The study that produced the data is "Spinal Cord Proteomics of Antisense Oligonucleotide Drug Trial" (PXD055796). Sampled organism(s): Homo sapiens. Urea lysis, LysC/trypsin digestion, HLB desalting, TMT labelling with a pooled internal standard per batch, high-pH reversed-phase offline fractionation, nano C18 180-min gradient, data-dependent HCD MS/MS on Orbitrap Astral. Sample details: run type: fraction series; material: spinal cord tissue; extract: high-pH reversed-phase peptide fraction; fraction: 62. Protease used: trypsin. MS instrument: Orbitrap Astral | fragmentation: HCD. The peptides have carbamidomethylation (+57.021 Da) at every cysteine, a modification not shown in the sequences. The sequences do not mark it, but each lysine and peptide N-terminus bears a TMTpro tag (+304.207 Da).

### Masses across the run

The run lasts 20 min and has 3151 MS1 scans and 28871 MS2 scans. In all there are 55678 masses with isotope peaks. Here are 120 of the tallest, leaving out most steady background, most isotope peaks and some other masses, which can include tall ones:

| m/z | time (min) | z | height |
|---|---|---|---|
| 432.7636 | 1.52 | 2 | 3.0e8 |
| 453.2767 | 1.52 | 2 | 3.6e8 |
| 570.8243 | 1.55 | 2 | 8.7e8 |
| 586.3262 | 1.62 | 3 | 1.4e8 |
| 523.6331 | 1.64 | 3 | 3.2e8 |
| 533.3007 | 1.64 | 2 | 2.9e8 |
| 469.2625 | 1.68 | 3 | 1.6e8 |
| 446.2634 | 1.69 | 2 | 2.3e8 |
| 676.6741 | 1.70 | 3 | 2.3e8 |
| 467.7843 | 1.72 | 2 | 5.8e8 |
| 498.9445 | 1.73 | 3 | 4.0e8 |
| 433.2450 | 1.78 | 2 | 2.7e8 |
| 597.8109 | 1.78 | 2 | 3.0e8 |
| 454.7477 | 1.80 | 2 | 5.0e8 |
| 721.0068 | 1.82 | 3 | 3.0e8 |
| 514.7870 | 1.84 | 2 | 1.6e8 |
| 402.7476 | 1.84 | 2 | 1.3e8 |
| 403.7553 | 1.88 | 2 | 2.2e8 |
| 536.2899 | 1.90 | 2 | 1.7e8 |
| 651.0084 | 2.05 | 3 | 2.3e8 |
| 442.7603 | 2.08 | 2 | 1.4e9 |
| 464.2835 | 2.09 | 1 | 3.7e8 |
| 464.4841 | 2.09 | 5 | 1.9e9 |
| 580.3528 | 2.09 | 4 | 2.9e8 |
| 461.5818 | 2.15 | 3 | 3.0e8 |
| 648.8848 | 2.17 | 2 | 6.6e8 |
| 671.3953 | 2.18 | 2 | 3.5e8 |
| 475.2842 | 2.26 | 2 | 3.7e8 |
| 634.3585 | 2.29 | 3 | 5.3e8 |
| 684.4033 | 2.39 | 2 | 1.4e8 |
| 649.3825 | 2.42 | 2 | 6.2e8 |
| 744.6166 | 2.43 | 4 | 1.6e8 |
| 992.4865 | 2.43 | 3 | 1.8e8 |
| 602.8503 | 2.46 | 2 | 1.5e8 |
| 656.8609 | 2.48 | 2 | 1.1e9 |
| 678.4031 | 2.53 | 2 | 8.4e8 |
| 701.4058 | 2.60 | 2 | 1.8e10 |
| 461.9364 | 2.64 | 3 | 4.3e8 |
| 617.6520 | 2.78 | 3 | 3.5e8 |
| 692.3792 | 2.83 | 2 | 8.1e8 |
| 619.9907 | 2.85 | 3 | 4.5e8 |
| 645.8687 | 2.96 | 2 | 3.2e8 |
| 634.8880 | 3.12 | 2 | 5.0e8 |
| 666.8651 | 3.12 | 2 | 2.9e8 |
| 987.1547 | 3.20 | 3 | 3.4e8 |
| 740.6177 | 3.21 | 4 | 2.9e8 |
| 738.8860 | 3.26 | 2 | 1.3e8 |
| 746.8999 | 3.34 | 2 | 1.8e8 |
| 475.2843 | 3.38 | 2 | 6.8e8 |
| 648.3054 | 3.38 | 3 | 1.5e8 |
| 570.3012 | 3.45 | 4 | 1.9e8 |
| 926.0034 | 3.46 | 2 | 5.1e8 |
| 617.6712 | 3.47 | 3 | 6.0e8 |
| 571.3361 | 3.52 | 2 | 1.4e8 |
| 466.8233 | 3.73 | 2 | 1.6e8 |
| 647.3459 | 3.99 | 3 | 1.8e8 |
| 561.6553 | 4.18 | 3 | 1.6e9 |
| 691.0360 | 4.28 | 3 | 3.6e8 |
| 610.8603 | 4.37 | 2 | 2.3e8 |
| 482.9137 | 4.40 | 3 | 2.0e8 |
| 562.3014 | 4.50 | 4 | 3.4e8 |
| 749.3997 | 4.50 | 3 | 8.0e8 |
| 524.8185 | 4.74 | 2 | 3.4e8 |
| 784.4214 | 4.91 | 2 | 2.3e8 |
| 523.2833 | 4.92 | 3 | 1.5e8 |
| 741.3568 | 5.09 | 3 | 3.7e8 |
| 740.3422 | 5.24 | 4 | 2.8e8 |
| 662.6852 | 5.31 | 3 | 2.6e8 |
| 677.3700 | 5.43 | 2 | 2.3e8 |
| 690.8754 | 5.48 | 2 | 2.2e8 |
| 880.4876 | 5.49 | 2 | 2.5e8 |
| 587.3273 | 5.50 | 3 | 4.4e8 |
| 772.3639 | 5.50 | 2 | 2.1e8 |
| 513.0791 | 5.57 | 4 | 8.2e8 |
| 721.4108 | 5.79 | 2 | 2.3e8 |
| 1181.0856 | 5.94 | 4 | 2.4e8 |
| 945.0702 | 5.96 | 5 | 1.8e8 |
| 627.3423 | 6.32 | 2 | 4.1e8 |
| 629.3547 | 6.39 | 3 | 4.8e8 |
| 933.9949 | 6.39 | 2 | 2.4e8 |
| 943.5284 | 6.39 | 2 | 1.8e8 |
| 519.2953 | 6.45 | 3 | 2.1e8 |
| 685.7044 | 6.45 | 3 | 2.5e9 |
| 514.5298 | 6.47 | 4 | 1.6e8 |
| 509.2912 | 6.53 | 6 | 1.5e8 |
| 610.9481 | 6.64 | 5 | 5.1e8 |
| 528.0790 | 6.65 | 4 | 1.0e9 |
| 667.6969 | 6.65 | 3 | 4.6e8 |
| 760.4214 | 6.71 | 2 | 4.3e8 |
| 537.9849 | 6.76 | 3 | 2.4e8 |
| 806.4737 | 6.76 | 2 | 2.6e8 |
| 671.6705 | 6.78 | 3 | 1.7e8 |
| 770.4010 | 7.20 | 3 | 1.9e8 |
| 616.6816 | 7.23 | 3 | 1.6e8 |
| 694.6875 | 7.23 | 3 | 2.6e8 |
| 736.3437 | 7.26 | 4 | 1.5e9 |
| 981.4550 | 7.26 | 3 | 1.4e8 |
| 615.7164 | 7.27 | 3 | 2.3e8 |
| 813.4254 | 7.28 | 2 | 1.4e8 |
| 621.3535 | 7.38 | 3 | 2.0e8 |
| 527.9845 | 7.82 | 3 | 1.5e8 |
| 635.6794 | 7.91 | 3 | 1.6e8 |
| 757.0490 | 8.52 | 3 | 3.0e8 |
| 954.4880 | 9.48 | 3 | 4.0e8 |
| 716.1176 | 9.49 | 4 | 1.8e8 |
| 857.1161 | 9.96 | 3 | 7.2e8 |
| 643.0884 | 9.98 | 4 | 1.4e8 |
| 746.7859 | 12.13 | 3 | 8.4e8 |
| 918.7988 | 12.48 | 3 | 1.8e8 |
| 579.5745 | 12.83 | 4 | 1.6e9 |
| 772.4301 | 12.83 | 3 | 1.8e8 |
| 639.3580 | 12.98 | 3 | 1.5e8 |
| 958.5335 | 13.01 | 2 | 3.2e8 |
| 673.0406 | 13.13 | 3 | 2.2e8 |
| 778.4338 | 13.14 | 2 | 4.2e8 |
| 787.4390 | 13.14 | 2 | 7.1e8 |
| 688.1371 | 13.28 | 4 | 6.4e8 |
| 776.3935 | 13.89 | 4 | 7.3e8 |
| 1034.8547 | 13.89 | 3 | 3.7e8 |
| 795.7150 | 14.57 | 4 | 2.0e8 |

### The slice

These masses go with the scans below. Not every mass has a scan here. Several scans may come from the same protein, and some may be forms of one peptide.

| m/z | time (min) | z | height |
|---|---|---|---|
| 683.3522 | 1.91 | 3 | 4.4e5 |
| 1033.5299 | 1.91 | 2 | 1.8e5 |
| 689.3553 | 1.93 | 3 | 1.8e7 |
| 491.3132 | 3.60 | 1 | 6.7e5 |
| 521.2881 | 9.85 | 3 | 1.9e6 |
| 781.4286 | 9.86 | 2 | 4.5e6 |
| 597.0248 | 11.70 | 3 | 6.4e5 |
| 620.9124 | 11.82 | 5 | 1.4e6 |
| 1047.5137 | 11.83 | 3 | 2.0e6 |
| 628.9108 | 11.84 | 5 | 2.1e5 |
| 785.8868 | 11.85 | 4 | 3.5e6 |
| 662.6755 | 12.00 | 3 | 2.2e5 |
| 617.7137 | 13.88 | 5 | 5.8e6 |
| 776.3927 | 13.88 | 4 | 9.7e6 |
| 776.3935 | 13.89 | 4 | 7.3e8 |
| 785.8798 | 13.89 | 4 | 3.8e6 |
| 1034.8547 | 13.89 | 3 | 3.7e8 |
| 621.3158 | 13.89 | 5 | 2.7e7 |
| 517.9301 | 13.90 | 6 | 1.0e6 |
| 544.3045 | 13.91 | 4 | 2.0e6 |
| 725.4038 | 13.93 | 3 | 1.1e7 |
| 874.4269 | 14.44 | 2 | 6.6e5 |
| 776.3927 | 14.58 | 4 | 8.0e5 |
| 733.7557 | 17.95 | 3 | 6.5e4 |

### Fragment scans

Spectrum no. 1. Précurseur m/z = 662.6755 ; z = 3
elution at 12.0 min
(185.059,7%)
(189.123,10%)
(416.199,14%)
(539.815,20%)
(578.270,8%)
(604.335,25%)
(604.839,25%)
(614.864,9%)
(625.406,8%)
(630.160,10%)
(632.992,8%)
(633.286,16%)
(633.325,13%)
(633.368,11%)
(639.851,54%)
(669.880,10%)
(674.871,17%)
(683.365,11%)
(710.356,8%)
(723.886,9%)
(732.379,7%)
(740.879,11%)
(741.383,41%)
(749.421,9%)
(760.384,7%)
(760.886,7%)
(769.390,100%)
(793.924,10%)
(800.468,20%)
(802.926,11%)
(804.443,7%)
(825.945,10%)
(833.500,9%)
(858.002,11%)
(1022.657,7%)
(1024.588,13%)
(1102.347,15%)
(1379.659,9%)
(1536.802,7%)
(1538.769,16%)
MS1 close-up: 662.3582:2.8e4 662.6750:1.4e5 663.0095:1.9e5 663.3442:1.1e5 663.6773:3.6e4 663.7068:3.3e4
Proposed peptide: RFDEILEASDGIM[+15.9949]VA
ID confidence: high, 99%
Peak annotations: y2 at 189.123, b6^2 at 539.815, b7^2 at 604.335, b7^2 13C at 604.839, b8^2 at 639.851, b9^2 at 683.365, b10-NH3^2 at 732.379, b10^2 at 740.879, b11-H2O^2 at 760.384, b11-NH3^2 at 760.886, b11^2 at 769.390, b12^2 at 825.945

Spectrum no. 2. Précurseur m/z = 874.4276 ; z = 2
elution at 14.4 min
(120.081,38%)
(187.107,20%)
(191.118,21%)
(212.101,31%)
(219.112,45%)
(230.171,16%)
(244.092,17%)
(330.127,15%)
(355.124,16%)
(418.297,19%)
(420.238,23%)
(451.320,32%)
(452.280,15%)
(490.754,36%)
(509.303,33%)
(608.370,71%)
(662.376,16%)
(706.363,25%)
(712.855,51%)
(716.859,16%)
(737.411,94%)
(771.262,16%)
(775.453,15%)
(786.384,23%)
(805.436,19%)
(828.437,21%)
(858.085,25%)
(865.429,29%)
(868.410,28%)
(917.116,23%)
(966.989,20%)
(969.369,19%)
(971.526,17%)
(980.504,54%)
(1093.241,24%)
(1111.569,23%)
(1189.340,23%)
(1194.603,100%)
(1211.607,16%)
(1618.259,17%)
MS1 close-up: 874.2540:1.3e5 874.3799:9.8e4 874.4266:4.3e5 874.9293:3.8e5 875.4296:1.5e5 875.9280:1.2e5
Proposed peptide: FGVEQDVDMVFAS
ID confidence: high, 99%
Peak annotations: imm F at 120.081, int(DVD) at 330.127, b1 at 452.280, b2 at 509.303, b3 at 608.370, b4 at 737.411, precursor-H2O^2 at 865.429, b6 at 980.504, b8 at 1194.603

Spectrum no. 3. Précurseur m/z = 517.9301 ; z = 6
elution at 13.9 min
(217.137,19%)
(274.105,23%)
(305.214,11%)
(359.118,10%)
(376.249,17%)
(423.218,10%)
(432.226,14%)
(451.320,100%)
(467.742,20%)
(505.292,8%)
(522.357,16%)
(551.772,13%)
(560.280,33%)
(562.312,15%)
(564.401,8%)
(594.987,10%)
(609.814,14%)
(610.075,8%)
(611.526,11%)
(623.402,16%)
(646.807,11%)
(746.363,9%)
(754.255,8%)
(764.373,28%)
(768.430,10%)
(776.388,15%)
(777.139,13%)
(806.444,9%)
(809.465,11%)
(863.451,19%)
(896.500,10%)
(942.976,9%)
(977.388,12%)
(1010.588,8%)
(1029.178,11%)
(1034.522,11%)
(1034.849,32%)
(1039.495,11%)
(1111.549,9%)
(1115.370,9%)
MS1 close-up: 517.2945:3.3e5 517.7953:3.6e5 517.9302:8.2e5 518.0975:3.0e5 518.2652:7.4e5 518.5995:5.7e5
Proposed peptide: AEGSDVANAVLDGADCIMLSGETAK
ID confidence: fairly high, 90%
Peak annotations: int(EGS) at 274.105, cleaved tag at 305.214, int(DGAD) at 359.118, b1 at 376.249, y1 at 451.320, b2 at 505.292, y2 at 522.357, b3 at 562.312, y3 at 623.402, b5-H2O at 746.363, b5 at 764.373, y5 at 809.465, b6 at 863.451, y6 at 896.500, y15^2 at 942.976, precursor^3 at 1034.849, y19-H2O^2 at 1111.549

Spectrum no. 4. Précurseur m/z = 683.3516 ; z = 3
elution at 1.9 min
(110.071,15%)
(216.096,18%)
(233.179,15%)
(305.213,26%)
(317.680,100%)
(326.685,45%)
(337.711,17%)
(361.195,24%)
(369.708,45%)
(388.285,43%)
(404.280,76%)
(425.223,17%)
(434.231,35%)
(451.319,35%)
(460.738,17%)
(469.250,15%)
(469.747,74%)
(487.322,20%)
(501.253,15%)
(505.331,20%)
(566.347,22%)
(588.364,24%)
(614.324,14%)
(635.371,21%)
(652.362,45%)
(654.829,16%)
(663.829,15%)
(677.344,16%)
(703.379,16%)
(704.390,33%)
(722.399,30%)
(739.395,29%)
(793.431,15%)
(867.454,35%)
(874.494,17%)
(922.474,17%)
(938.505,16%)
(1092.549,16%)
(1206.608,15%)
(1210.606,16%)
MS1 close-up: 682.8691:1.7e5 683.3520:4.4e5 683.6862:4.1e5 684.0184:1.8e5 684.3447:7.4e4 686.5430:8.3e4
Proposed peptide: VTM[+15.9949]SQASTEASS[-18.0106]DK
ID confidence: medium, 80%
Close rivals: VTM[+15.9949]SQASTEAS[-18.0106]SDK (very low, 5%); something unlisted (very low, 15%)
Peak annotations, taking the likeliest candidate: int(SQ) at 216.096, cleaved tag at 305.213, b1 at 404.280, y1 at 451.319, b2-H2O at 487.322, b2 at 505.331, y2 at 566.347, b3-CH4SO at 588.364, y3 at 635.371, b3 at 652.362, precursor-H2O^3 at 677.344, y4-H2O at 704.390, y4 at 722.399, b4 at 739.395, y5 at 793.431, b5 at 867.454, b6-CH4SO at 874.494, y6 at 922.474, b6 at 938.505, y8-H2O at 1092.549

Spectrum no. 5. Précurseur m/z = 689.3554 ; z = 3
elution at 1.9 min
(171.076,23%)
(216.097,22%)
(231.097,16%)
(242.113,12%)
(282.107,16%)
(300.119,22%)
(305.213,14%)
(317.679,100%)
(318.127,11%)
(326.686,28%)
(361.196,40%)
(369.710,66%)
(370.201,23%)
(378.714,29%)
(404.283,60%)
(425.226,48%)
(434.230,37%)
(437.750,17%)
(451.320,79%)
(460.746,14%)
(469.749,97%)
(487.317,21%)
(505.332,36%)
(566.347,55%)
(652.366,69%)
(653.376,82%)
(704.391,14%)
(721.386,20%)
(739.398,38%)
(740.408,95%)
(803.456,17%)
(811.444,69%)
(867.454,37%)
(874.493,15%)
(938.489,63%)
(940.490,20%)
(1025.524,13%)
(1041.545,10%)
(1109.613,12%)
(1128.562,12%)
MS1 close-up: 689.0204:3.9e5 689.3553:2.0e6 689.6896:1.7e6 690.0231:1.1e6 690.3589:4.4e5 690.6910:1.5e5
Proposed peptide: VTM[+15.9949]SQASTEASSDK
ID confidence: high, 99%
Peak annotations: int(SQ) at 216.097, int(TE) at 231.097, int(STE-H2O) at 300.119, cleaved tag at 305.213, int(STE) at 318.127, b1 at 404.283, y1 at 451.320, b2-H2O at 487.317, b2 at 505.332, y2 at 566.347, b3 at 652.366, y3 at 653.376, b4-H2O at 721.386, b4 at 739.398, y4 at 740.408, b5-CH4SO at 803.456, y5 at 811.444, b5 at 867.454, b6-CH4SO at 874.493, b6 at 938.489, y6 at 940.490, b7 at 1025.524, y7 at 1041.545, y8 at 1128.562

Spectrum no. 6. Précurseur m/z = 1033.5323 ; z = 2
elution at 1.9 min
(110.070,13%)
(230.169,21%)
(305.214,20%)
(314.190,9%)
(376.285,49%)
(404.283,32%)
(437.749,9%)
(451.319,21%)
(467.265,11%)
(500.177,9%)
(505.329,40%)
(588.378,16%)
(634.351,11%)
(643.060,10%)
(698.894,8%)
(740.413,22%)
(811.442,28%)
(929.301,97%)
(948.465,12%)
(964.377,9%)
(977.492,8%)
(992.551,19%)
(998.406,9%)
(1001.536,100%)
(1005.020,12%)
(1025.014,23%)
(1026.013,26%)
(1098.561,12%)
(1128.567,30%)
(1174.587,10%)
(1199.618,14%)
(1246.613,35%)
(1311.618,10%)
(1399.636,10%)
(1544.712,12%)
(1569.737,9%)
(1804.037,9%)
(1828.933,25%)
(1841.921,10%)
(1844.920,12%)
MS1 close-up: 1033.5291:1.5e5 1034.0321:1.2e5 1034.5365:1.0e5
The same neutral mass as scan 5, in a different charge state and at about the same time. The peaks in common include that scan's b1, b2, y1, y4, y5 and y8.
Proposed peptide: VTM[+15.9949]SQASTEASSDK
ID confidence: high, 99%
Peak annotations: cleaved tag at 305.214, a1 at 376.285, b1 at 404.283, y1 at 451.319, b2 at 505.329, b3-H2O at 634.351, y4 at 740.413, y5 at 811.442, precursor-CH4SO^2 at 1001.536, precursor-NH3^2 at 1025.014, y8 at 1128.567, y9 at 1199.618, y12-NH3 at 1544.712

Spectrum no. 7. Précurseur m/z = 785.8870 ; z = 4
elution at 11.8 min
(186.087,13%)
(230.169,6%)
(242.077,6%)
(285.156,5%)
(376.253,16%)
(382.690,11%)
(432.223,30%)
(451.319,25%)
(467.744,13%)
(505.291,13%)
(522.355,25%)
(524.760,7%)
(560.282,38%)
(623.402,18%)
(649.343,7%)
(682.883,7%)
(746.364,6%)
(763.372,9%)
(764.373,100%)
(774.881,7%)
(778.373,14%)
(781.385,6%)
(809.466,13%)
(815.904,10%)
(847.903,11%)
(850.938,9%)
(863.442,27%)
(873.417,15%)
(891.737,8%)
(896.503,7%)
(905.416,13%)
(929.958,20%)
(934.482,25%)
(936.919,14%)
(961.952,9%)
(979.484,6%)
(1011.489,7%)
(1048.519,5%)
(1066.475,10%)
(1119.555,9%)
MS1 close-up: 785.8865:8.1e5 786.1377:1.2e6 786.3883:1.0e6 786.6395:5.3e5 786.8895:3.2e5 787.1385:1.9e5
Relative to scan 3, this peptide measures about 37.98 Da heavier. Recurring here: scan 3's b2, b5, b6, y1, y2, y3, y5 and y6. Moved by the same mass, divided by the ion's charge: that scan's y15^2 to 961.952.
Proposed peptide: AEGSDVANAVLDGADCIM[+15.9949]LSGETAK with a sodium ion in place of a proton (+21.982 Da) (unlocalised)
ID confidence: fairly high, 90%
Peak annotations: int(AN) at 186.087, int(VAN) at 285.156, b1 at 376.253, y1 at 451.319, b2 at 505.291, y2 at 522.355, y3 at 623.402, b4 at 649.343, b5-H2O at 746.364, b5 at 764.373, precursor-H2O^4 at 781.385, y5 at 809.466, b6 at 863.442, y14-CH4SO^2 at 873.417, y6 at 896.503, y14^2 at 905.416, y15-CH4SO^2 at 929.958, b7 at 934.482, y15^2 at 961.952, y16^2 at 1011.489, b8 at 1048.519, b9 at 1119.555

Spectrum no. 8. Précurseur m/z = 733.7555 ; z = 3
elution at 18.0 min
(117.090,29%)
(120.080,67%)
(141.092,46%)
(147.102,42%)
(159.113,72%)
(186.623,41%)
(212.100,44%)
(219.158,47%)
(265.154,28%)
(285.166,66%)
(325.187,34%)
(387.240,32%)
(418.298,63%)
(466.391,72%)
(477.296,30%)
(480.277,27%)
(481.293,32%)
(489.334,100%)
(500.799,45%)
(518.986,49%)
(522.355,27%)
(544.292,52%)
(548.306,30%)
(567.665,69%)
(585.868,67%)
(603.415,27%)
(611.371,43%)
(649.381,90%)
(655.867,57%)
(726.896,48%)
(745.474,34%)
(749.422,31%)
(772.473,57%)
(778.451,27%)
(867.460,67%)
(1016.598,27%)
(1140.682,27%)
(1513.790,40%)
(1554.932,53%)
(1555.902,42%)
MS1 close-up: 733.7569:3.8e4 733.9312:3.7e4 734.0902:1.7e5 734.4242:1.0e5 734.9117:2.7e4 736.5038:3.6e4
Proposed peptide: IAPWIMTPNILPPVSVF
ID confidence: medium, 80%
Close rivals: something unlisted (very low, 20%)
Peak annotations: imm F at 120.080, y2 at 265.154, int(PNI) at 325.187, b1 at 418.298, b2 at 489.334, y5 at 548.306, b4 at 772.473, b6 at 1016.598, b11 at 1554.932

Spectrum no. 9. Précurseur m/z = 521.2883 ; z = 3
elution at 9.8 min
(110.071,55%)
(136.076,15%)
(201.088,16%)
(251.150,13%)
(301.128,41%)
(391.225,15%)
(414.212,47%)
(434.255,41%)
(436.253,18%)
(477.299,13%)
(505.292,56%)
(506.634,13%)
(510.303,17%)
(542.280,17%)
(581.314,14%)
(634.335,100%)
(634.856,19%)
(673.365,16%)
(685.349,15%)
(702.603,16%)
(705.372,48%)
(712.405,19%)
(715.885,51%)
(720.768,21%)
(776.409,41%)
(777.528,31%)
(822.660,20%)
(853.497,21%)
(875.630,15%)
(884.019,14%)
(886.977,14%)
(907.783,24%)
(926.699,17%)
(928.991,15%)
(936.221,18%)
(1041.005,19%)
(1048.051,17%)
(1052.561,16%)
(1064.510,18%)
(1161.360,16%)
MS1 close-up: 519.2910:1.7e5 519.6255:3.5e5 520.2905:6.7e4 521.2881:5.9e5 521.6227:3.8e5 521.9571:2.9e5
Proposed peptide: EAEAAIYHLQL
ID confidence: high, 99%
Peak annotations: imm H at 110.071, imm Y at 136.076, int(AE) at 201.088, int(HL) at 251.150, int(YH) at 301.128, int(IYH) at 414.212, b1 at 434.255, a2 at 477.299, b2 at 505.292, y4 at 510.303, b3 at 634.335, y5 at 673.365, b4 at 705.372, b10^2 at 715.885, b5 at 776.409, b7 at 1052.561

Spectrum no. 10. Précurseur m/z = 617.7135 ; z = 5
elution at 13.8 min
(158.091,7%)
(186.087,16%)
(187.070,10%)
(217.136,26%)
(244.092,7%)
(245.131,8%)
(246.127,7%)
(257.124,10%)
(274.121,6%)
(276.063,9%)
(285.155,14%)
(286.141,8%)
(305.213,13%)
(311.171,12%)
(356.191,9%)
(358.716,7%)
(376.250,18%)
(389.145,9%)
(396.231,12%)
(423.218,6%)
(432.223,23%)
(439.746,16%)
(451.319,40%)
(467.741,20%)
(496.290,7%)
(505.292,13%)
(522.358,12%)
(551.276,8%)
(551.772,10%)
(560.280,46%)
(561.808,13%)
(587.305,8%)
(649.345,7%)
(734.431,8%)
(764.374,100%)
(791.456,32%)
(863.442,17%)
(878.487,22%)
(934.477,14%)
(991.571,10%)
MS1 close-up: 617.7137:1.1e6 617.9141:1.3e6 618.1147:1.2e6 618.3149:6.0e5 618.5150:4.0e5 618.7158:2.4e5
Relative to scan 3, this peptide measures about 18.01 Da lighter. Shared peaks include scan 3's b1, b2, b5, b6, y1 and y2. Shifted by that mass: scan 3's y5 to 791.456, y6 to 878.487.
Proposed peptide: AEGSDVANAVLDGADCIMLSGET[-18.0106]AK
ID confidence: low, 60%
Close rivals: AEGSDVANAVLDGADCIMLSGE[-18.0106]TAK (very low, 30%)
Peak annotations, taking the likeliest candidate: int(AN-CO) at 158.091, int(AN) at 186.087, int(EG) at 187.070, int(IM-CO) at 217.136, int(DGA) at 244.092, int(IM) at 245.131, int(CI-CO) at 246.127, int(ANA) at 257.124, int(CI) at 274.121, int(DC) at 276.063, int(VAN) at 285.155, int(DVA) at 286.141, cleaved tag at 305.213, int(VANA) at 356.191, y4-H2O^2 at 358.716, b1 at 376.250, int(DCI) at 389.145, y5^2 at 396.231, y6^2 at 439.746, y1 at 451.319, y7^2 at 496.290, b2 at 505.292, y2 at 522.358, y8^2 at 561.808, b4 at 649.345, y4 at 734.431, b5 at 764.374, y5 at 791.456, b6 at 863.442, y6 at 878.487, b7 at 934.477, y7 at 991.571

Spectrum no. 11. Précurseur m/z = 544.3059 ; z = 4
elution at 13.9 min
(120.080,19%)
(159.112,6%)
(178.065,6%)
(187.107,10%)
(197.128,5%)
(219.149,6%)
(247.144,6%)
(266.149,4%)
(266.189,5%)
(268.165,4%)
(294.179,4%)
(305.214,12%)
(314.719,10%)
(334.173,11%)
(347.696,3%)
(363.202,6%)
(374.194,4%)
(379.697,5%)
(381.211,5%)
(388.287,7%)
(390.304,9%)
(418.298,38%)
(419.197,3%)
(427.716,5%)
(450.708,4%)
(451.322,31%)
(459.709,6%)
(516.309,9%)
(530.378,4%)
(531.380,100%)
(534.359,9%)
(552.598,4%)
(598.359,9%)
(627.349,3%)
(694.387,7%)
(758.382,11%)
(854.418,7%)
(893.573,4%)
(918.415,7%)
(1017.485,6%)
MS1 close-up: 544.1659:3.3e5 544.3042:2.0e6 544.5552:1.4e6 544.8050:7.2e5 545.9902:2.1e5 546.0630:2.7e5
Proposed peptide: ILPPVSVFVCCM[+15.9949]K
ID confidence: high, 99%
Peak annotations: imm F at 120.080, int(VS-CO) at 159.112, int(VS) at 187.107, int(PV) at 197.128, int(VF-CO) at 219.149, int(VF) at 247.144, int(PPV) at 294.179, cleaved tag at 305.214, int(SVF) at 334.173, y3-CH4SO^2 at 347.696, y3^2 at 379.697, int(PPVS) at 381.211, a1 at 390.304, b1 at 418.298, y4-CH4SO^2 at 427.716, y1 at 451.322, y4^2 at 459.709, b2 at 531.380, y2-CH4SO at 534.359, y2 at 598.359, int(PPVSVF) at 627.349, y3-CH4SO at 694.387, y3 at 758.382, y4-CH4SO at 854.418, b6-H2O at 893.573, y4 at 918.415, y5 at 1017.485

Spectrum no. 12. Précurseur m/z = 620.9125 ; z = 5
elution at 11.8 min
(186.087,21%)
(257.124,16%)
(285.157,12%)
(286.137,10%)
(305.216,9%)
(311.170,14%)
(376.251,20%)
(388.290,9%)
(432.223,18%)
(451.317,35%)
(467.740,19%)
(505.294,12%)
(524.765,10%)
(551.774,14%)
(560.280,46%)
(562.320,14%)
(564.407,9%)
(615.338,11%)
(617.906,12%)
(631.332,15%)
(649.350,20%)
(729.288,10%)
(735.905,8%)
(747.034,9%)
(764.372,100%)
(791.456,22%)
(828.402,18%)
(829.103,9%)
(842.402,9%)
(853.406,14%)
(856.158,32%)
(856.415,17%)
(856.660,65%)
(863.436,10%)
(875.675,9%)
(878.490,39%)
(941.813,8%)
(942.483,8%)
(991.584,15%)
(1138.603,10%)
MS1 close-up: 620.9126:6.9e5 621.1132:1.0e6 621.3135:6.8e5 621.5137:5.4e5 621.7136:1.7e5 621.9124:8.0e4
Proposed peptide: AEGSDVANAVLDGADCIM[+15.9949]LSGET[-18.0106]AK
ID confidence: very low, 25%
Close rivals: AEGSDVANAVLDGADCIM[+15.9949]LSGE[-18.0106]TAK (very low, 15%); something unlisted (low, 60%)
Peak annotations, taking the likeliest candidate: int(AN) at 186.087, int(ANA) at 257.124, int(VAN) at 285.157, int(DVA) at 286.137, cleaved tag at 305.216, b1 at 376.251, y1 at 451.317, b2 at 505.294, b3 at 562.320, b4-H2O at 631.332, b4 at 649.350, b5 at 764.372, y5 at 791.456, b6 at 863.436, y6 at 878.490, y7 at 991.584, y8 at 1138.603

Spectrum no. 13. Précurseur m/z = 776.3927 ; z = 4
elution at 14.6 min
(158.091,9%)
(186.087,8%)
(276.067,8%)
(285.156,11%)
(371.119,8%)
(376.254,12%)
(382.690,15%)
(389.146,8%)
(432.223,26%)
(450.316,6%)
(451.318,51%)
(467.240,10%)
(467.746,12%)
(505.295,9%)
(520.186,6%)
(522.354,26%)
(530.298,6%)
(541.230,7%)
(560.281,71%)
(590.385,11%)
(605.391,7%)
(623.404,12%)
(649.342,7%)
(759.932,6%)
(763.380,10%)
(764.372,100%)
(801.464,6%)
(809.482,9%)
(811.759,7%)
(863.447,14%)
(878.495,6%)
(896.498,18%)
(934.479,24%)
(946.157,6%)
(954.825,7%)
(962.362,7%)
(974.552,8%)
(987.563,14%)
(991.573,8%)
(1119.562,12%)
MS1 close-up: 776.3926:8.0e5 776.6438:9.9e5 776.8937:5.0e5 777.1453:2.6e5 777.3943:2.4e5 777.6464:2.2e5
The same neutral mass as scan 3, at another charge. Shared peaks include that scan's b2, b5, b6, y1, y2, y3, y5 and y6.
Proposed peptide: AEGSDVANAVLDGADCIMLSGETAK
ID confidence: high, 99%
Peak annotations: int(AN-CO) at 158.091, int(AN) at 186.087, int(DC) at 276.067, int(VAN) at 285.156, b1 at 376.254, int(DCI) at 389.146, y1 at 451.318, b2 at 505.295, int(DCIM) at 520.186, y2 at 522.354, y3-H2O at 605.391, y3 at 623.404, b4 at 649.342, b5 at 764.372, y5 at 809.482, b6 at 863.447, y6-H2O at 878.495, y6 at 896.498, b7 at 934.479, y7-H2O at 991.573, b9 at 1119.562

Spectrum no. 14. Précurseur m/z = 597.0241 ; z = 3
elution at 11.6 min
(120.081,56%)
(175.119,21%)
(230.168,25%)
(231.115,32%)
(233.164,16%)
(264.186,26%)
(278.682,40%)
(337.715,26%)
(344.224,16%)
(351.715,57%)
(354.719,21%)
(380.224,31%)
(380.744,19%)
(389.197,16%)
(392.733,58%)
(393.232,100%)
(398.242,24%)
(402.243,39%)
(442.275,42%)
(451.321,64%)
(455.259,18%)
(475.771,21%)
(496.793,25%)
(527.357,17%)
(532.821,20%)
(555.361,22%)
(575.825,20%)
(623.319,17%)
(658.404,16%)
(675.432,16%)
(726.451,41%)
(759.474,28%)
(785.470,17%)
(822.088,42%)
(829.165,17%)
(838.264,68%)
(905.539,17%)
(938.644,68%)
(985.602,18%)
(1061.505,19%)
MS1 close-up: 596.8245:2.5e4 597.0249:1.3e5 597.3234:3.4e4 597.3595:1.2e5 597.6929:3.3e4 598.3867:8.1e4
Proposed peptide: HLFTFIQFK
ID confidence: high, 99%
Peak annotations: imm F at 120.081, b3^2 at 351.715, b4-H2O^2 at 393.232, b4^2 at 402.243, b1 at 442.275, y1 at 451.321, b5^2 at 475.771, b2 at 555.361, y3 at 726.451, b4-H2O at 785.470

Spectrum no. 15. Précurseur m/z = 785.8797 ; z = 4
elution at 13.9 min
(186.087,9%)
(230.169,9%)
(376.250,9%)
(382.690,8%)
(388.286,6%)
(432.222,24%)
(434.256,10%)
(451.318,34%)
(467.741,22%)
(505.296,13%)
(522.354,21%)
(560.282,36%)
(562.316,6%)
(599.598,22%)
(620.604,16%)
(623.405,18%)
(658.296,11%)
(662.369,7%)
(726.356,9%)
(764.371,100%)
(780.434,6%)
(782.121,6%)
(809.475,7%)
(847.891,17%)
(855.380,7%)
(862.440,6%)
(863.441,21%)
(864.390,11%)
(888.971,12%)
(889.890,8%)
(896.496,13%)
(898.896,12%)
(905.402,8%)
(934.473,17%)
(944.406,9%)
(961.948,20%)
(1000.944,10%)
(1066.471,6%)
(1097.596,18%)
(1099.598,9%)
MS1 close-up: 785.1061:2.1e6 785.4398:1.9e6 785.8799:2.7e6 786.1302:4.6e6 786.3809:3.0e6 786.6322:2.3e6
Proposed peptide: none found

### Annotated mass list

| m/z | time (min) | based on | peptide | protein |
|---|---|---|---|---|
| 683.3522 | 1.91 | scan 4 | VTM[+15.9949]SQASTEASS[-18.0106]DK (site uncertain) | PADI2 |
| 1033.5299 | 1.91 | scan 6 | VTM[+15.9949]SQASTEASSDK | PADI2 |
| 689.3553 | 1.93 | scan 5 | VTM[+15.9949]SQASTEASSDK | PADI2 |
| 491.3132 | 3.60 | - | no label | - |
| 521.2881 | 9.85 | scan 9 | EAEAAIYHLQL | PKM |
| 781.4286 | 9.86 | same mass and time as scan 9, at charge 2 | EAEAAIYHLQL | PKM |
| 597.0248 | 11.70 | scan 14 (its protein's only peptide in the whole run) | HLFTFIQFK | RO60 (rests on one peptide) |
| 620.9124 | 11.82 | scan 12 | AEGSDVANAVLDGADCIM[+15.9949]LSGET[-18.0106]AK (only a guess) | PKM, if the peptide is right |
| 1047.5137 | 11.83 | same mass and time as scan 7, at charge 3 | AEGSDVANAVLDGADCIM[+15.9949]LSGETAK, carrying a sodium ion in place of a proton (+21.982 Da) at an undetermined site | PKM |
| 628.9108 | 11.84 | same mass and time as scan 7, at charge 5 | AEGSDVANAVLDGADCIM[+15.9949]LSGETAK with a sodium ion in place of a proton (+21.982 Da) (unlocalised) | PKM |
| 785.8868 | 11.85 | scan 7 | AEGSDVANAVLDGADCIM[+15.9949]LSGETAK with a sodium ion in place of a proton (+21.982 Da); the site is not settled | PKM |
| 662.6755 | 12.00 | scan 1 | RFDEILEASDGIM[+15.9949]VA | PKM |
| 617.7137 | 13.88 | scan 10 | AEGSDVANAVLDGADCIMLSGET[-18.0106]AK (site uncertain) | PKM |
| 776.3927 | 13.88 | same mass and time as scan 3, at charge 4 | AEGSDVANAVLDGADCIMLSGETAK | PKM |
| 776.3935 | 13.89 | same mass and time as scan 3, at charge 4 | AEGSDVANAVLDGADCIMLSGETAK | PKM |
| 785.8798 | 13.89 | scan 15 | no label | - |
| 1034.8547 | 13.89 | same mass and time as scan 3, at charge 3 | AEGSDVANAVLDGADCIMLSGETAK | PKM |
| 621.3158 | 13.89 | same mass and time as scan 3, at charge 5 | AEGSDVANAVLDGADCIMLSGETAK | PKM |
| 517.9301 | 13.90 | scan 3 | AEGSDVANAVLDGADCIMLSGETAK | PKM |
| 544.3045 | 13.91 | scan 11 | ILPPVSVFVCCM[+15.9949]K | PADI2 |
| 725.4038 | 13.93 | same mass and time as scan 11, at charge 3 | ILPPVSVFVCCM[+15.9949]K | PADI2 |
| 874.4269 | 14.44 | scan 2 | FGVEQDVDMVFAS | PKM |
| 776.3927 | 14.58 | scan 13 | AEGSDVANAVLDGADCIMLSGETAK | PKM |
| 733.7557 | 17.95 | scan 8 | IAPWIMTPNILPPVSVF (uncertain) | PADI2, if the peptide is right |

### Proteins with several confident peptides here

- Scans 1, 2, 3, 7, 9, 10 and 13: 4 peptides of Pyruvate kinase PKM (PKM, P14618). These scans cover residues 231-243, 279-293, 343-367 and 384-394 of its 531 residues. Scan 12 may belong here too.
- Scans 4, 5, 6 and 11: 2 peptides of Protein-arginine deiminase type-2 (PADI2, Q9Y2J8). These scans cover residues 79-92 and 303-315 of its 665 residues. Scan 8 may belong here too.